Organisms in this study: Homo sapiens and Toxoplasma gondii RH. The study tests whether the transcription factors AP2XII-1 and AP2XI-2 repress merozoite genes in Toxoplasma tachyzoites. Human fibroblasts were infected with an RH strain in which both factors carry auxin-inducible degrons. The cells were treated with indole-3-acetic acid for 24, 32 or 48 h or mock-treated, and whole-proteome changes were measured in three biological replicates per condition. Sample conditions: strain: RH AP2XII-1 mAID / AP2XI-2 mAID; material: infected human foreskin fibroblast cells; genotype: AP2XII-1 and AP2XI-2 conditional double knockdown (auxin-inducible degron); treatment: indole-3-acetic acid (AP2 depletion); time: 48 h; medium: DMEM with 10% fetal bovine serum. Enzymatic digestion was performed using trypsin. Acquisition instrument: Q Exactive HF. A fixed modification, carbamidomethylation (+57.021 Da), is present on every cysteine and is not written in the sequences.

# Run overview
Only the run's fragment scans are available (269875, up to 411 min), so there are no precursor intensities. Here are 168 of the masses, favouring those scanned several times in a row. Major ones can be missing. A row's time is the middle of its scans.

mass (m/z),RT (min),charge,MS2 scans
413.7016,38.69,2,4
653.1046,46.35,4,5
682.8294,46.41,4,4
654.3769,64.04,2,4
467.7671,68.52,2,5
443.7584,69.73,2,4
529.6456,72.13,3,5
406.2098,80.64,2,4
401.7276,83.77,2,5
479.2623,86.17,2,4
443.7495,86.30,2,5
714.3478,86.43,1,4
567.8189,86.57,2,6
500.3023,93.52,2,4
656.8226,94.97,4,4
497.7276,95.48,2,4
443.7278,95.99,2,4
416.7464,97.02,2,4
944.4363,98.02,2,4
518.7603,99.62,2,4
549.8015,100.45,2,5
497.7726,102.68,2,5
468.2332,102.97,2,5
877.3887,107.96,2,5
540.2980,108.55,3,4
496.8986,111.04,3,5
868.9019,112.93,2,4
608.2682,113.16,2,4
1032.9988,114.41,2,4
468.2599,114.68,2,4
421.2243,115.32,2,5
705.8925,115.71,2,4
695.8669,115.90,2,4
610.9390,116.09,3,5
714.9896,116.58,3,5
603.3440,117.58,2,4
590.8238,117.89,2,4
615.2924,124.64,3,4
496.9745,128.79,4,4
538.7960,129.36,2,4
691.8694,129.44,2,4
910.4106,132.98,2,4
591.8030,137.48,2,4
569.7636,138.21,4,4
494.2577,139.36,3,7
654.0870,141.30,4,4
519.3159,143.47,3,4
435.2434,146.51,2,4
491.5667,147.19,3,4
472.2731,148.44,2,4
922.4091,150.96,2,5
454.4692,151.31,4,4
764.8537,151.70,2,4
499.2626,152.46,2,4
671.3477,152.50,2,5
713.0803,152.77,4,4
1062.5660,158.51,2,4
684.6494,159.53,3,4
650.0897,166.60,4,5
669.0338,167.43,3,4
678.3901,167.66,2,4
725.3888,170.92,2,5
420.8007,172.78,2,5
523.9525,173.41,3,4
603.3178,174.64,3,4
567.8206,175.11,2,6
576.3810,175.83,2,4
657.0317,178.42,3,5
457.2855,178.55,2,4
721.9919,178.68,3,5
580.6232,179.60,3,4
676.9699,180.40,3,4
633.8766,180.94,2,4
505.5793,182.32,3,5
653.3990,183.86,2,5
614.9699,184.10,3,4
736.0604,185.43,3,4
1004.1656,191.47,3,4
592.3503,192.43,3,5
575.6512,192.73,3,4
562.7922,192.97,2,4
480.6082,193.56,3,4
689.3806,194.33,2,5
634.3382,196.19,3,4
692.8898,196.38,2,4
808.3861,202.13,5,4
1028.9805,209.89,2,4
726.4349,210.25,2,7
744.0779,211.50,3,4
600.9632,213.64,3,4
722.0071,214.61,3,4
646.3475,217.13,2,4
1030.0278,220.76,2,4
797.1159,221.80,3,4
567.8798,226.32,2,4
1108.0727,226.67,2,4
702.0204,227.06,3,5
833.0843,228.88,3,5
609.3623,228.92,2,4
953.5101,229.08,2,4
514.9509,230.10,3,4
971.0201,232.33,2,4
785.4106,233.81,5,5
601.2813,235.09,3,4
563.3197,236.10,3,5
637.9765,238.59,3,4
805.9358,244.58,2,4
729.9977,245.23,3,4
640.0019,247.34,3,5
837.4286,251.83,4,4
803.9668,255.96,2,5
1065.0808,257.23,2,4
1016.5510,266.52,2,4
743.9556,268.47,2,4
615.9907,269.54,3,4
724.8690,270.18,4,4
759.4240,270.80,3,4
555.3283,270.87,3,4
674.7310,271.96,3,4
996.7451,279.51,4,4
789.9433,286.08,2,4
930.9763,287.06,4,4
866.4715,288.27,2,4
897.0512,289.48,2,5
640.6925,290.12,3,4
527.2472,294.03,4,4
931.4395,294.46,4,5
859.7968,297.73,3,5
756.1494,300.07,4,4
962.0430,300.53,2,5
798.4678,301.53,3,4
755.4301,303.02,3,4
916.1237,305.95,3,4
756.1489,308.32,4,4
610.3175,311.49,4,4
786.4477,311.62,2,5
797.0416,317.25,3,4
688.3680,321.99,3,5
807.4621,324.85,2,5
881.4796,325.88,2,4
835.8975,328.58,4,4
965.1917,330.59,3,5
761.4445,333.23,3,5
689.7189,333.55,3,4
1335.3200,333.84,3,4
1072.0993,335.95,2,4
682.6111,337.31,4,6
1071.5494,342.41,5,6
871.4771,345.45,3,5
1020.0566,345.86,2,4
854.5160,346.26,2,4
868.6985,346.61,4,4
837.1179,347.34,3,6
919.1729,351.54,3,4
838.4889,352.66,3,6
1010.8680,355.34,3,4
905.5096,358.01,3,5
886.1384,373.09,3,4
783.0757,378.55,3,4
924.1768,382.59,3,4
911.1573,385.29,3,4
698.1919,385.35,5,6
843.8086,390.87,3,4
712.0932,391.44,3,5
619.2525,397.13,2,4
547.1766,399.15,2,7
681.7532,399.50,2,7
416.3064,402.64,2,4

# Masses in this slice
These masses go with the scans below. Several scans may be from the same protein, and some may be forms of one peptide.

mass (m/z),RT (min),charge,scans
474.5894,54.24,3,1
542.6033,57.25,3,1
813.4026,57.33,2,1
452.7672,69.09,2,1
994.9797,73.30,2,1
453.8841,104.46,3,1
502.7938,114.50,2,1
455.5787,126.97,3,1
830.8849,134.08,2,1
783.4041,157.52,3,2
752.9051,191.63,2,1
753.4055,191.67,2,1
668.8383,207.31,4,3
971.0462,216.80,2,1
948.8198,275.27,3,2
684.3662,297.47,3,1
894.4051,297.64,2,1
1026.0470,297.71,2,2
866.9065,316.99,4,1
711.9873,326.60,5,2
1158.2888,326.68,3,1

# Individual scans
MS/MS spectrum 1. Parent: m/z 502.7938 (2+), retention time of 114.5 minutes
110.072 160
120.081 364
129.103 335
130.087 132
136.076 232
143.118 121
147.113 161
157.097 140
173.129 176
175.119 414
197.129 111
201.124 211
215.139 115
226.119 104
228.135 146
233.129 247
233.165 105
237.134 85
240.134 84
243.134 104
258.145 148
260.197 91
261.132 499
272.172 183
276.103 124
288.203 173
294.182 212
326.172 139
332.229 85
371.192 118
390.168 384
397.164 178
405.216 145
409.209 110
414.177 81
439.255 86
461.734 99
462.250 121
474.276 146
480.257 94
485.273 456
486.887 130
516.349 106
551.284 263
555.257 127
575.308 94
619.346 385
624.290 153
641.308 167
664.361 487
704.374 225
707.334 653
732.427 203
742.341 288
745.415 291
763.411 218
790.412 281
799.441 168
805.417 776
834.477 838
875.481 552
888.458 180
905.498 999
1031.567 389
Marked peaks: 147.113 is y1 +K; 294.182 is y2 +F; 551.284 is y4 +EQ; 834.477 is y7 +GLL; 228.135 is b3 +VAG; 129.103 is y1-H2O; 130.087 is y1-NH3; 405.216 is y3-NH3; 143.118 is a2; 371.192 is internal LEQ; 120.081 is imm. F
Proposed peptides:
1. VAGLLEQFK, confident

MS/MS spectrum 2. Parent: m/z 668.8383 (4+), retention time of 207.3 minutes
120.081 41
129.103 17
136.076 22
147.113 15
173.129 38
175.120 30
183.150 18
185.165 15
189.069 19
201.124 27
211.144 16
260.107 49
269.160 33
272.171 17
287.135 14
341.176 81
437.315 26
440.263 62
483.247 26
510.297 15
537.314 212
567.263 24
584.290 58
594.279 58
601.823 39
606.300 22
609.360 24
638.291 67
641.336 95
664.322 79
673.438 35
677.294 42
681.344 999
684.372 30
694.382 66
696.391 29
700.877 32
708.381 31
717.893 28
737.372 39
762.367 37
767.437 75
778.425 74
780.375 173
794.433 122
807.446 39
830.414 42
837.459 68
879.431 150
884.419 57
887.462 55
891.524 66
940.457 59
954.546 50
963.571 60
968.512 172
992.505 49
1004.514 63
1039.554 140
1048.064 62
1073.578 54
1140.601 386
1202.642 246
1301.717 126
Marked peaks: 175.120 is y1 +R; 483.247 is y4 +NHG; 584.290 is y5 +T; 681.344 is y6 +P; 341.176 is y6^2; 794.433 is y7 +I; 780.375 is y14^2; 1048.064 is y19^2; 189.069 is b2 +MG; 260.107 is b3 +A; 567.263 is y5-NH3; 664.322 is y6-NH3; 1039.554 is y19-NH3^2; 287.135 is internal GAAS; 437.315 is internal PLLI; 673.438 is internal PLLIVH
Proposed peptides:
1. MGAASCPLLIVHGLDDEVIPTNHGR, probable

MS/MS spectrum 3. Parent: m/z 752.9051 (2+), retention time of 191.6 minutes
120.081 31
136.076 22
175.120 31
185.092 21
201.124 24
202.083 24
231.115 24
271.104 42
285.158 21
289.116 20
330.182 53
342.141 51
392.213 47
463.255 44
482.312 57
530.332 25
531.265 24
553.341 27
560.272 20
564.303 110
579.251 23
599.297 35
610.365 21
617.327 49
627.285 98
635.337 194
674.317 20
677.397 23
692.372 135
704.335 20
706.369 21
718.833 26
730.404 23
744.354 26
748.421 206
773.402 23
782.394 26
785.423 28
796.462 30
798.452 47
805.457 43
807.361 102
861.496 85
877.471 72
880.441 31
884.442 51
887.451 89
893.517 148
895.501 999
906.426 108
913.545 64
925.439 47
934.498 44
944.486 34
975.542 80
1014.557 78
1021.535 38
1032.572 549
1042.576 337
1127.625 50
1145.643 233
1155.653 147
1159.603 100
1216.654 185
Marked peaks: 392.213 is y4; 463.255 is y5 +A; 564.303 is y6 +T; 635.337 is y7 +A; 748.421 is y8 +I; 861.496 is y9 +L; 975.542 is y10 +N; 1032.572 is y11 +G; 1145.643 is y12 +L; 202.083 is b2 +SN; 289.116 is b3 +S; 617.327 is y7-H2O; 730.404 is y8-H2O; 1014.557 is y11-H2O; 1127.625 is y12-H2O; 271.104 is b3-H2O; 342.141 is b4-H2O; 627.285 is b7-NH3; 285.158 is internal LGN
Proposed peptides:
1. SNSALGNLIATATGSK, confident

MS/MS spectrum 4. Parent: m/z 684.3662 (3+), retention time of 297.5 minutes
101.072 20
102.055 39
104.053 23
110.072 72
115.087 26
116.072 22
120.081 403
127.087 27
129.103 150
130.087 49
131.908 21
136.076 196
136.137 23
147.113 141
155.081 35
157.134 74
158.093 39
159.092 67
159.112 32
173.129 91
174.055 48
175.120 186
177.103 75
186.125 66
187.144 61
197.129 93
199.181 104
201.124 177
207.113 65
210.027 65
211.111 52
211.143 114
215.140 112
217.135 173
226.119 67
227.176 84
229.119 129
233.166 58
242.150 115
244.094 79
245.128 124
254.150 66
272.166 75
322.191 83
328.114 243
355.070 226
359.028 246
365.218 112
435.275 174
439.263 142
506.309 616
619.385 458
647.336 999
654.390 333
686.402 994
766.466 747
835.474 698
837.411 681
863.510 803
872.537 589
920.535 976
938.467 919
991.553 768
Marked peaks: 175.120 is y1 +R; 322.191 is y2 +F; 435.275 is y3 +I; 506.309 is y4 +A; 619.385 is y5 +L; 766.466 is y6 +F; 863.510 is y7 +P; 920.535 is y8 +G; 991.553 is y9 +A; 158.093 is y1-NH3; 365.218 is b4-H2O; 242.150 is a3; 226.119 is internal AGP; 244.094 is internal DAG; 120.081 is imm. F
Proposed peptides:
1. APTLTLSSSSDAGPFLAIFR, probable

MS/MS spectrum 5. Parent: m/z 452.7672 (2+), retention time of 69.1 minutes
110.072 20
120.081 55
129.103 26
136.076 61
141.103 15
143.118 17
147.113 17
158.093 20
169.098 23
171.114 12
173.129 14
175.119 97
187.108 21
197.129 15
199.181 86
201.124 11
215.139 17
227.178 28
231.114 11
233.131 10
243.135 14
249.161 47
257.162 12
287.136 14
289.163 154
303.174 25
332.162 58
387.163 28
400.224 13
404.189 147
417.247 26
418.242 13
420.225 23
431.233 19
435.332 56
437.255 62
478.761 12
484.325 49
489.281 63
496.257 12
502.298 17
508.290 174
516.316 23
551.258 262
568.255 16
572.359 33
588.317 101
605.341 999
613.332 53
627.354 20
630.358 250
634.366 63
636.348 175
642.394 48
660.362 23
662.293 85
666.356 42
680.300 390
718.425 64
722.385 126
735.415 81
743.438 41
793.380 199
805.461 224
Marked peaks: 175.119 is y1 +R; 437.255 is y3 +YV; 508.290 is y4 +A; 605.341 is y5 +P; 303.174 is y5^2; 718.425 is y6 +I; 805.461 is y7 +S; 187.108 is b2 +VS; 158.093 is y1-NH3; 257.162 is y2-NH3; 420.225 is y3-NH3; 588.317 is y5-NH3; 169.098 is b2-H2O; 613.332 is b6-H2O; 332.162 is internal PAY; 431.233 is internal PAYV; 136.076 is imm. Y
Proposed peptides:
1. VSIPAYVR, confident

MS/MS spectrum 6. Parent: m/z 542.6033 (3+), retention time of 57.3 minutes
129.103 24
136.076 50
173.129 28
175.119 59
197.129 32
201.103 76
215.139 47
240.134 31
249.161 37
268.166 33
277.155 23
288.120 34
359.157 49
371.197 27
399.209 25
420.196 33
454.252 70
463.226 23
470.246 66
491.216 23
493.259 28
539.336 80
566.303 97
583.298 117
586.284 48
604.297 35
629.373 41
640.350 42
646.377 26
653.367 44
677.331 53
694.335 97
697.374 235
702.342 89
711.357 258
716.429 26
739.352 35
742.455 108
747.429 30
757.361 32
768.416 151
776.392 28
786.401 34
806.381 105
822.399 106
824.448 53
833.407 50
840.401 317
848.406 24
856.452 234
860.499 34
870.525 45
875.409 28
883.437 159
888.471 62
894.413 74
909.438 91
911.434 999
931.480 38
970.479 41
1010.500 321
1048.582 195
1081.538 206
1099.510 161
Marked peaks: 175.119 is y1 +R; 454.252 is y4 +AAH; 583.298 is y5 +E; 711.357 is y6 +Q; 840.401 is y7 +E; 911.434 is y8 +A; 1010.500 is y9 +V; 1081.538 is y10 +A; 786.401 is b9; 694.335 is y6-NH3; 822.399 is y7-H2O; 894.413 is y8-NH3; 240.134 is b3-H2O; 288.120 is internal SAE; 359.157 is internal SAEA
Proposed peptides:
1. GSLSAEAVAEQEAAHR, confident

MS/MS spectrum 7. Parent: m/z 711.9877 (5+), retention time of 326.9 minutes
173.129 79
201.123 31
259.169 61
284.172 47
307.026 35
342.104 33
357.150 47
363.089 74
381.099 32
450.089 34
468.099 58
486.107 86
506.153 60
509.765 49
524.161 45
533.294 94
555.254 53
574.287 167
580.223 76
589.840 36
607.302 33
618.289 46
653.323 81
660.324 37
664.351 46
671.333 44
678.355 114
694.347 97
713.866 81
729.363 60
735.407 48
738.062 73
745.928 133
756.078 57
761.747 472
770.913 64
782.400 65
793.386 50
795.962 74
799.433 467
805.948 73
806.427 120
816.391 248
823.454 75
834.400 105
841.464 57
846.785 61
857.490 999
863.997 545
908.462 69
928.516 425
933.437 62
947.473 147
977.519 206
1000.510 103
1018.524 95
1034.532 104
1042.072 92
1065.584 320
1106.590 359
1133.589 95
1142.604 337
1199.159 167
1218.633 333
Marked peaks: 284.172 is y2 +HK; 857.490 is y7; 928.516 is y8 +A; 1065.584 is y9 +H; 533.294 is y9^2; 589.840 is y10^2 +L; 745.928 is y14^2; 863.997 is y16^2 +HV; 1042.072 is y19^2 +ENI; 1106.590 is y20^2 +E; 738.062 is y20^3; 761.747 is y21^3 +A; 799.433 is y22^3 +L; 846.785 is y24^3 +AA; 201.123 is b2 +SI; 671.333 is b8; 834.400 is b9 +Y; 947.473 is b10 +L; 1018.524 is b11 +A; 1133.589 is y21-NH3^2; 653.323 is b8-H2O; 816.391 is b9-H2O; 1000.510 is b11-H2O; 1142.604 is b13-H2O; 173.129 is a2
Proposed peptides:
1. SIGTGPASYLAAALAEENIHVGGVVLHAPYITVHK, probable

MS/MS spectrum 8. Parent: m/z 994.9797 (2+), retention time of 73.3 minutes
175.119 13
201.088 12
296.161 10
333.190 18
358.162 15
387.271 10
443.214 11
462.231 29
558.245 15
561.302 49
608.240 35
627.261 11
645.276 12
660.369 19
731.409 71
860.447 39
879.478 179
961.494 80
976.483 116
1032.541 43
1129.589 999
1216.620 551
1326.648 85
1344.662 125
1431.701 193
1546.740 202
Marked peaks: 175.119 is y1 +R; 333.190 is y3 +AS; 462.231 is y4 +E; 561.302 is y5 +V; 660.369 is y6 +V; 731.409 is y7 +A; 860.447 is y8 +E; 961.494 is y9 +T; 1032.541 is y10 +A; 1129.589 is y11 +P; 1216.620 is y12 +S; 1344.662 is y13 +Q; 1431.701 is y14 +S; 1546.740 is y15 +D; 201.088 is b2 +EA; 443.214 is b4 +LE; 558.245 is b5 +D; 645.276 is b6 +S; 1326.648 is y13-H2O; 296.161 is b3-H2O; 627.261 is b6-H2O; 358.162 is internal LED
Proposed peptides:
1. EALEDSQSPATEAVVEASR, confident

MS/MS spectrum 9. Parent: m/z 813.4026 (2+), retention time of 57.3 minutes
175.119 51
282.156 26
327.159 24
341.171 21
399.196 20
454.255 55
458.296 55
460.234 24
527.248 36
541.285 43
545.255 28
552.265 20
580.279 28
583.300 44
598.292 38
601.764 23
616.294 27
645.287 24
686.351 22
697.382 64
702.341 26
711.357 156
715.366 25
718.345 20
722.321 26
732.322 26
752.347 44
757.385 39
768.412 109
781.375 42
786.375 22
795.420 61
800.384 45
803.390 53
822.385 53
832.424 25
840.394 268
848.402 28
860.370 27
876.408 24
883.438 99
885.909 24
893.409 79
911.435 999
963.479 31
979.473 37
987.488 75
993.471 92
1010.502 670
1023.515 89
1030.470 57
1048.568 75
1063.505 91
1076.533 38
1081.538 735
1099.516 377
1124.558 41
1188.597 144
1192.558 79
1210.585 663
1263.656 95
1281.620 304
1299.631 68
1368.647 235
The same neutral mass as scan 6, in a different charge state and at about the same time. Recurring here: scan 6's y1, y4, y5, y6, y7, y8, y9 and y10.
Marked peaks: 175.119 is y1 +R; 454.255 is y4 +AAH; 583.300 is y5 +E; 711.357 is y6 +Q; 840.394 is y7 +E; 911.435 is y8 +A; 1010.502 is y9 +V; 1081.538 is y10 +A; 1210.585 is y11 +E; 1281.620 is y12 +A; 1368.647 is y13 +S; 545.255 is b6; 616.294 is b7 +A; 715.366 is b8 +V; 822.385 is y7-H2O; 993.471 is y9-NH3; 1192.558 is y11-H2O; 527.248 is b6-H2O; 598.292 is b7-H2O
Proposed peptides:
1. GSLSAEAVAEQEAAHR, confident

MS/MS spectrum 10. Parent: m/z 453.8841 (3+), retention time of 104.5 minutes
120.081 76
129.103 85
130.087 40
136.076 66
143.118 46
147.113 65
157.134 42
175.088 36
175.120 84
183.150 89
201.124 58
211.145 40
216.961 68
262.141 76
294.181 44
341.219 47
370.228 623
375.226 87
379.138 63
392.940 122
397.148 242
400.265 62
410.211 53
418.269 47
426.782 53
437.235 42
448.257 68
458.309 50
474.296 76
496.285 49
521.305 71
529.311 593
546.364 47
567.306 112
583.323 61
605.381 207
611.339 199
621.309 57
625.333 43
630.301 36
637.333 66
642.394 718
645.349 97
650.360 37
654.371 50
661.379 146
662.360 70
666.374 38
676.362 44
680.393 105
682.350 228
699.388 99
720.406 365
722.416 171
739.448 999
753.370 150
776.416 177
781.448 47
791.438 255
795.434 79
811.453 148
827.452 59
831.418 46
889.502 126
Marked peaks: none
Proposed peptides: no confident match

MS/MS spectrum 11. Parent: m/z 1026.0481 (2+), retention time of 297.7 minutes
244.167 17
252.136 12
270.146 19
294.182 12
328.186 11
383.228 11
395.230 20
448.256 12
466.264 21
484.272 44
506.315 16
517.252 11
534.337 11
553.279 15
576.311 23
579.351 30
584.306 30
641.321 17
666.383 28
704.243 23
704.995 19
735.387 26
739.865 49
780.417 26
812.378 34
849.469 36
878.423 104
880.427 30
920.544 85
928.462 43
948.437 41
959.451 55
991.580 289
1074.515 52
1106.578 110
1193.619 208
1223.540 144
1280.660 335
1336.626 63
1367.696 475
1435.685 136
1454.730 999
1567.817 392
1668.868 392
Marked peaks: 506.315 is y4; 920.544 is y8; 991.580 is y9 +A; 1106.578 is y10 +D; 1193.619 is y11 +S; 1280.660 is y12 +S; 1367.696 is y13 +S; 1454.730 is y14 +S; 1567.817 is y15 +L; 1668.868 is y16 +T; 270.146 is b3 +APT; 383.228 is b4 +L; 484.272 is b5 +T; 252.136 is b3-H2O; 466.264 is b5-H2O; 579.351 is b6-H2O; 666.383 is b7-H2O
Proposed peptides:
1. APTLTLSSSSDAGPFLAIFR, confident

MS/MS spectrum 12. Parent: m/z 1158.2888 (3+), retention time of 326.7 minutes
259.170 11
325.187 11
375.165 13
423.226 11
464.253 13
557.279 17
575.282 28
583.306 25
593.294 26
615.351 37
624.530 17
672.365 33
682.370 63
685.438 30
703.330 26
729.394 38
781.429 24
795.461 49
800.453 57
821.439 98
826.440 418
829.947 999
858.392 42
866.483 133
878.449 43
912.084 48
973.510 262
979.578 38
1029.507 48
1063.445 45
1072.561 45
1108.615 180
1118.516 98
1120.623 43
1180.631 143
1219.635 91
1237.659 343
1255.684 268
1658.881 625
Marked peaks: 685.438 is y7; 800.453 is y8 +D; 1180.631 is y12; 1237.659 is y13 +G; 781.429 is y16^2 +PLN; 1658.881 is y17 +P; 829.947 is y17^2; 583.306 is b5; 682.370 is b6 +V; 795.461 is b7 +L; 866.483 is b8 +A; 979.578 is b9 +I; 1108.615 is b10 +E; 1255.684 is b11 +F; 1219.635 is y13-H2O; 821.439 is y17-NH3^2; 325.187 is internal PLN; 375.165 is internal PGYG
Proposed peptides:
1. FLNAHVLAIEFPGYGLAPPLNGPGPEDLAAAAIR isolated at M+1, probable

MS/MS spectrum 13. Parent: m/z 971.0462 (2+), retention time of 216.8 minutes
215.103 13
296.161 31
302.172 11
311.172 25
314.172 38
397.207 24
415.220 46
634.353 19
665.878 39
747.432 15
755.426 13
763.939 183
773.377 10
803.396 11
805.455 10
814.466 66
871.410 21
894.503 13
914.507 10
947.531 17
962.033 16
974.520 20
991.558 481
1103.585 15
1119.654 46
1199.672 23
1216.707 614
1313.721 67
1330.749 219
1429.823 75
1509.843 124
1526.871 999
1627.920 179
Marked peaks: 634.353 is y6; 747.432 is y7 +L; 894.503 is y8 +F; 991.558 is y9 +P; 1119.654 is y10 +K; 1216.707 is y11 +P; 1330.749 is y12 +N; 665.878 is y12^2; 1429.823 is y13 +V; 1526.871 is y14 +P; 763.939 is y14^2; 1627.920 is y15 +T; 814.466 is y15^2; 215.103 is b2 +[+42.0106]-AT; 314.172 is b3 +V; 415.220 is b4 +T; 1199.672 is y11-NH3; 1313.721 is y12-NH3; 1509.843 is y14-NH3; 755.426 is y14-NH3^2; 805.455 is y15-H2O^2; 296.161 is b3-H2O; 397.207 is b4-H2O; 962.033 is prec-H2O^2; 302.172 is internal TVT; 311.172 is internal PVN
Proposed peptides:
1. [+42.0106]-ATVTPVNPKPFLTSLTGR, confident

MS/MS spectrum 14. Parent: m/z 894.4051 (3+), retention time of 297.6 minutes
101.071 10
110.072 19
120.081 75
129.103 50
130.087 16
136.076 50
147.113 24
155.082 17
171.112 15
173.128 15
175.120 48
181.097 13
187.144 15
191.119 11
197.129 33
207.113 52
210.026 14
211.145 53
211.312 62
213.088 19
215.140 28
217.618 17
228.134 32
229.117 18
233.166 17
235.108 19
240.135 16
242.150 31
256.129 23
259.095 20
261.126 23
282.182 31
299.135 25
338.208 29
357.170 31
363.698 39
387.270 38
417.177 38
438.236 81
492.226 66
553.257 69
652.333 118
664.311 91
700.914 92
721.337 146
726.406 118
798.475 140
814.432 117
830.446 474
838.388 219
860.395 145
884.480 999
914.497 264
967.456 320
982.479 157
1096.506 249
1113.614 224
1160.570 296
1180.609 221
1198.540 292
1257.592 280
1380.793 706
Marked peaks: 147.113 is y1 +K; 438.236 is y4 +GSF; 553.257 is y5 +D; 652.333 is y6 +V; 967.456 is y8 +EW; 1096.506 is y9 +E; 235.108 is b2 +SF; 129.103 is y1-H2O; 130.087 is y1-NH3; 207.113 is a2; 101.071 is imm. Q; 120.081 is imm. F; 136.076 is imm. Y
Proposed peptides:
1. SFDEYMNLQLQNTEEWVDGSFK isolated at M+1, probable

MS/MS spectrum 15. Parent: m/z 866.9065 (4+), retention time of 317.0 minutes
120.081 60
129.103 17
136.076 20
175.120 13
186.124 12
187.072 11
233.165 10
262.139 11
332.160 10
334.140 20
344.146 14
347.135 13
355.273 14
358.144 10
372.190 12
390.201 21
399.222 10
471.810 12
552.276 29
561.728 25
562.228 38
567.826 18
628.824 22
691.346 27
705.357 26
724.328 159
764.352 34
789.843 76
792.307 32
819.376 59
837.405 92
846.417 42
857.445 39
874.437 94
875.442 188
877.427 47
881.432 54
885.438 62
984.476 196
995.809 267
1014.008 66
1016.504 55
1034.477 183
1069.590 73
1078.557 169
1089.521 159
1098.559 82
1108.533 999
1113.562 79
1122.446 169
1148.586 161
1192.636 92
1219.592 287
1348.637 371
Marked peaks: 262.139 is y2 +DK; 390.201 is y3 +Q; 1108.533 is y9; 875.442 is y15^2; 187.072 is b2 +EG; 334.140 is b3 +F; 129.103 is y1-H2O; 372.190 is y3-H2O; 1219.592 is y10-NH3; 344.146 is internal IDD; 358.144 is internal PME; 120.081 is imm. F; 136.076 is imm. Y
Proposed peptides:
1. EGFFPADSSHNSYYIIDDLGKPMETFLQDK, possible

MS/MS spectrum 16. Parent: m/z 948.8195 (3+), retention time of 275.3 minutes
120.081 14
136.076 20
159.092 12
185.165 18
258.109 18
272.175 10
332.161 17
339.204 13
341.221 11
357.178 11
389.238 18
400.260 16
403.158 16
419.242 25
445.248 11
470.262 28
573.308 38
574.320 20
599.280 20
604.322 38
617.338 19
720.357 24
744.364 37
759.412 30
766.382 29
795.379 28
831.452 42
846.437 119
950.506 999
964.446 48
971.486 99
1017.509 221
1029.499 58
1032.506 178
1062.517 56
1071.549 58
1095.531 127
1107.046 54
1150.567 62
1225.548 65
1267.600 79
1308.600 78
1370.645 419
Marked peaks: 389.238 is y3 +LEK; 574.320 is y5 +AN; 759.412 is y7 +NA; 846.437 is y8 +S; 1032.506 is y9 +W; 1370.645 is y12 +SNH; 341.221 is b3 +IVQ; 470.262 is b4 +E; 1062.517 is y19-NH3^2; 185.165 is a2; 357.178 is internal VQE; 136.076 is imm. Y; 159.092 is imm. W
Proposed peptides:
1. IVQEYASLGTWLISNHWSNAANLEK, probable

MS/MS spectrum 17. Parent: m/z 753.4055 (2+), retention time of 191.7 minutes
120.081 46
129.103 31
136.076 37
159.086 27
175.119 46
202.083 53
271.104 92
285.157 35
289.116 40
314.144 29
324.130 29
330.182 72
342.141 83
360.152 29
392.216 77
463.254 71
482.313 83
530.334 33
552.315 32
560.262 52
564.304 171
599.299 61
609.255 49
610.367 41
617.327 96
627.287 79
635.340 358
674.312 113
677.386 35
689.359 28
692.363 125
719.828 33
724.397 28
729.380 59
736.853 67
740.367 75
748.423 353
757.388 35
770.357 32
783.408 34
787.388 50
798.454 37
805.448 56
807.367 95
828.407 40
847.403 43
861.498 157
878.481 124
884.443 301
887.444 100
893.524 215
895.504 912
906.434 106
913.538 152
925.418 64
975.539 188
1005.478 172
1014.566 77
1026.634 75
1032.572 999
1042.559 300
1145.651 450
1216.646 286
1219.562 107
Marked peaks: 392.216 is y4; 463.254 is y5 +A; 564.304 is y6 +T; 635.340 is y7 +A; 748.423 is y8 +I; 861.498 is y9 +L; 1032.572 is y11 +GN; 1145.651 is y12 +L; 202.083 is b2 +SN; 289.116 is b3 +S; 360.152 is b4 +A; 757.388 is b8; 1042.559 is b11 +IAT; 129.103 is y1-H2O; 617.327 is y7-H2O; 1014.566 is y11-H2O; 271.104 is b3-H2O; 342.141 is b4-H2O; 740.367 is b8-NH3; 285.157 is internal LGN
Proposed peptides:
1. SNSALGNLIATATGSK isolated at M+1, confident

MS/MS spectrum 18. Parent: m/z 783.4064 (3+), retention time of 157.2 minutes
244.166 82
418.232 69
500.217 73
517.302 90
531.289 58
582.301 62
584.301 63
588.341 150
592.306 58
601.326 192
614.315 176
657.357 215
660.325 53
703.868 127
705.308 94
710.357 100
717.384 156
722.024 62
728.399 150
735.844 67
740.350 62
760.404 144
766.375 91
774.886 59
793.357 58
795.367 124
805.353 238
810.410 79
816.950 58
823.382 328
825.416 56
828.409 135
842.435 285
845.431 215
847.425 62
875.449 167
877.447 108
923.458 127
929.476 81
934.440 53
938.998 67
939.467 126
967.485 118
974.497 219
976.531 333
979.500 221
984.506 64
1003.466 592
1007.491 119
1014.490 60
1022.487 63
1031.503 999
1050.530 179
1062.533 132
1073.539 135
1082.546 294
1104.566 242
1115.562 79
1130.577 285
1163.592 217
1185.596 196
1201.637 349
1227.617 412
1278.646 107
Marked peaks: 244.166 is y2 +PK; 657.357 is y7; 728.399 is y8 +A; 842.435 is y9 +N; 979.500 is y10 +H; 1050.530 is y11 +A; 582.301 is y12^2 +I; 1278.646 is y13 +D; 703.868 is y14^2 +K; 760.404 is y15^2 +I; 816.950 is y16^2 +L; 938.998 is y18^2 +ED; 1082.546 is y21^2 +GTE; 1185.596 is b11; 825.416 is y9-NH3; 1073.539 is y21-H2O^2; 1130.577 is y22-NH3^2; 584.301 is b11-H2O^2; 929.476 is b18-H2O^2
Proposed peptides:
1. ALGTEEDLIKDIAHNAPSGATPK, probable

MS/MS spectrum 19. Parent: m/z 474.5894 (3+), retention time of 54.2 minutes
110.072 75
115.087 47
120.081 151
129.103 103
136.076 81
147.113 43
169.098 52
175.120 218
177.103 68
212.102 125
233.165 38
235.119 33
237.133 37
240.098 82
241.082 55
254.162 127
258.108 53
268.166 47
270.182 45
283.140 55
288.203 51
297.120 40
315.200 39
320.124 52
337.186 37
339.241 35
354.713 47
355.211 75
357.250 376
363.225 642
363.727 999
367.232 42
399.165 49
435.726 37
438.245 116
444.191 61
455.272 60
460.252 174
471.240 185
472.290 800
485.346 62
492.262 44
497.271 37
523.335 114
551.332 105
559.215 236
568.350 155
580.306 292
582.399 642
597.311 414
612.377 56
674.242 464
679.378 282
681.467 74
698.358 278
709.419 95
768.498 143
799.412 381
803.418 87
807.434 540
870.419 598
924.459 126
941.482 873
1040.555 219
Marked peaks: 175.120 is y1 +R; 460.252 is y4 +AVD; 597.311 is y5 +H; 698.358 is y6 +T; 799.412 is y7 +T; 435.726 is y8^2 +A; 941.482 is y9 +A; 471.240 is y9^2; 1040.555 is y10 +V; 212.102 is b3 +GGP; 283.140 is b4 +A; 924.459 is y9-NH3; 807.434 is b10-H2O; 268.166 is internal PAV; 270.182 is internal AVV; 367.232 is internal PAVV; 110.072 is imm. H
Proposed peptides:
1. GGPAVVAATTHAVDR, confident
Another precursor seems to contribute: AATSSMTSVPKPLK, charge 3, m/z 473.26; its peaks: 147.113 is y1; 357.250 is y3; 485.346 is y4; 582.399 is y5; 681.467 is y6; 768.498 is y7

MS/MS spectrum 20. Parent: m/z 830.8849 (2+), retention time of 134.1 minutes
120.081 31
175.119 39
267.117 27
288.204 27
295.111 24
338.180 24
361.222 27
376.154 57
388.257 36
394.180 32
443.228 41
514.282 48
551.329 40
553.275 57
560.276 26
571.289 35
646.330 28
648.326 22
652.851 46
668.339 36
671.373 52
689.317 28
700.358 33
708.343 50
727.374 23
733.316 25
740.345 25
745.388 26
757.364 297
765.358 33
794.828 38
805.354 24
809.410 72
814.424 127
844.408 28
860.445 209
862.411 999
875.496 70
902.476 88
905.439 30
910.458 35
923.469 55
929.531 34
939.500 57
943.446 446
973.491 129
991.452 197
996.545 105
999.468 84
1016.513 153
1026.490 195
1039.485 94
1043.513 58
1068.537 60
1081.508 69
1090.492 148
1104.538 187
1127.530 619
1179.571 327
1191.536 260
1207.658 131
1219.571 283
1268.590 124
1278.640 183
Marked peaks: none
Proposed peptides: no reliable match

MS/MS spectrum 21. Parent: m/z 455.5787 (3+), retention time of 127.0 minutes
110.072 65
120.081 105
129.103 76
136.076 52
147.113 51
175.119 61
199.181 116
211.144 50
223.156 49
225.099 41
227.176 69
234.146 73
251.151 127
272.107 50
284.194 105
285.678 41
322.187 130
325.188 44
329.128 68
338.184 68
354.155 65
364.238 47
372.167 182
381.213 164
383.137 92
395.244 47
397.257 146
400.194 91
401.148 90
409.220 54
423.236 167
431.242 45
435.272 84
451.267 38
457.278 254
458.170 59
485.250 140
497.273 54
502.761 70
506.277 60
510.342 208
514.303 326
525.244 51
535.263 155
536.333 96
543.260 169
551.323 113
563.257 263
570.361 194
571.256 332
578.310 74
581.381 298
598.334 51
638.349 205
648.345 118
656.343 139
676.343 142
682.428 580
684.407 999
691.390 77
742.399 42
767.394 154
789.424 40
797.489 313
Marked peaks: 147.113 is y1 +K; 234.146 is y2 +S; 381.213 is y3 +F; 551.323 is y5 +GL; 638.349 is y6 +S; 767.394 is y7 +E; 372.167 is b3 +FSH; 485.250 is b4 +I; 598.334 is b5 +L; 129.103 is y1-H2O; 354.155 is b3-H2O; 110.072 is imm. H; 120.081 is imm. F
Proposed peptides:
1. FSHILESGLFSK, confident

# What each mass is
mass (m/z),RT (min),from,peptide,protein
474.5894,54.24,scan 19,GGPAVVAATTHAVDR,Hydrolase (A0A7J6K3V0)
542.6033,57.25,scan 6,GSLSAEAVAEQEAAHR,Hydrolase (A0A7J6K3V0)
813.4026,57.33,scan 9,GSLSAEAVAEQEAAHR,Hydrolase (A0A7J6K3V0)
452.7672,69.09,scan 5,VSIPAYVR,Hydrolase (A0A7J6K3V0)
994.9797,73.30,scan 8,EALEDSQSPATEAVVEASR,Hydrolase (A0A7J6K3V0)
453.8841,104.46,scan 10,unlabelled,-
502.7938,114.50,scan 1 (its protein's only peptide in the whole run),VAGLLEQFK,Uncharacterized protein (B6KHP1) (rests on one peptide)
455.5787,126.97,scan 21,FSHILESGLFSK,Hydrolase (A0A7J6K3V0)
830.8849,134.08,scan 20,unlabelled,-
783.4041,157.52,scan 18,ALGTEEDLIKDIAHNAPSGATPK,Phosphatidylethanolamine-binding protein (V4ZJE8)
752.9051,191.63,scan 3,SNSALGNLIATATGSK,Hydrolase (A0A7J6K3V0)
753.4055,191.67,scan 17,SNSALGNLIATATGSK isolated at M+1,Hydrolase (A0A7J6K3V0)
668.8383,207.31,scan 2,MGAASCPLLIVHGLDDEVIPTNHGR,Hydrolase (A0A7J6K3V0)
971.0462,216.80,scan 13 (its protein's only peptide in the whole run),[+42.0106]-ATVTPVNPKPFLTSLTGR,Sm protein F (B6KTA7) (rests on one peptide)
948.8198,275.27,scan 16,IVQEYASLGTWLISNHWSNAANLEK,Hydrolase (A0A7J6K3V0)
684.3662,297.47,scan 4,APTLTLSSSSDAGPFLAIFR,Phosphatidylethanolamine-binding protein (V4ZJE8)
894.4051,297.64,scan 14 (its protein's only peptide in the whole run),SFDEYMNLQLQNTEEWVDGSFK isolated at M+1,Sm protein F (B6KTA7) (rests on one peptide)
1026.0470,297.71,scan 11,APTLTLSSSSDAGPFLAIFR,Phosphatidylethanolamine-binding protein (V4ZJE8)
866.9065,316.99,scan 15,EGFFPADSSHNSYYIIDDLGKPMETFLQDK (uncertain),"Hydrolase (A0A7J6K3V0), if the peptide is right"
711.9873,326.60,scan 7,SIGTGPASYLAAALAEENIHVGGVVLHAPYITVHK,Hydrolase (A0A7J6K3V0)
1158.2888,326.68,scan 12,FLNAHVLAIEFPGYGLAPPLNGPGPEDLAAAAIR isolated at M+1,Hydrolase (A0A7J6K3V0)

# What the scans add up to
- Scans 2, 3, 5, 6, 7, 8, 9, 12, 16, 17, 19 and 21: 10 peptides of Hydrolase (TGRH88_069200, A0A7J6K3V0, Toxoplasma gondii). These scans cover residues 42-57, 105-138, 190-274, 326-333, 383-432 and 465-476 of its 501 residues. Scan 15 may belong here too.
- Scans 4, 11 and 18: 2 peptides of Phosphatidylethanolamine-binding protein (BN1205_083915, V4ZJE8, Toxoplasma gondii). These scans cover residues 233-252 and 325-347 of its 365 residues.
- Scans 13 and 14: 2 peptides of Sm protein F (BN1205_034920, B6KTA7, Toxoplasma gondii). These scans cover residues 2-19 and 37-58 of its 87 residues.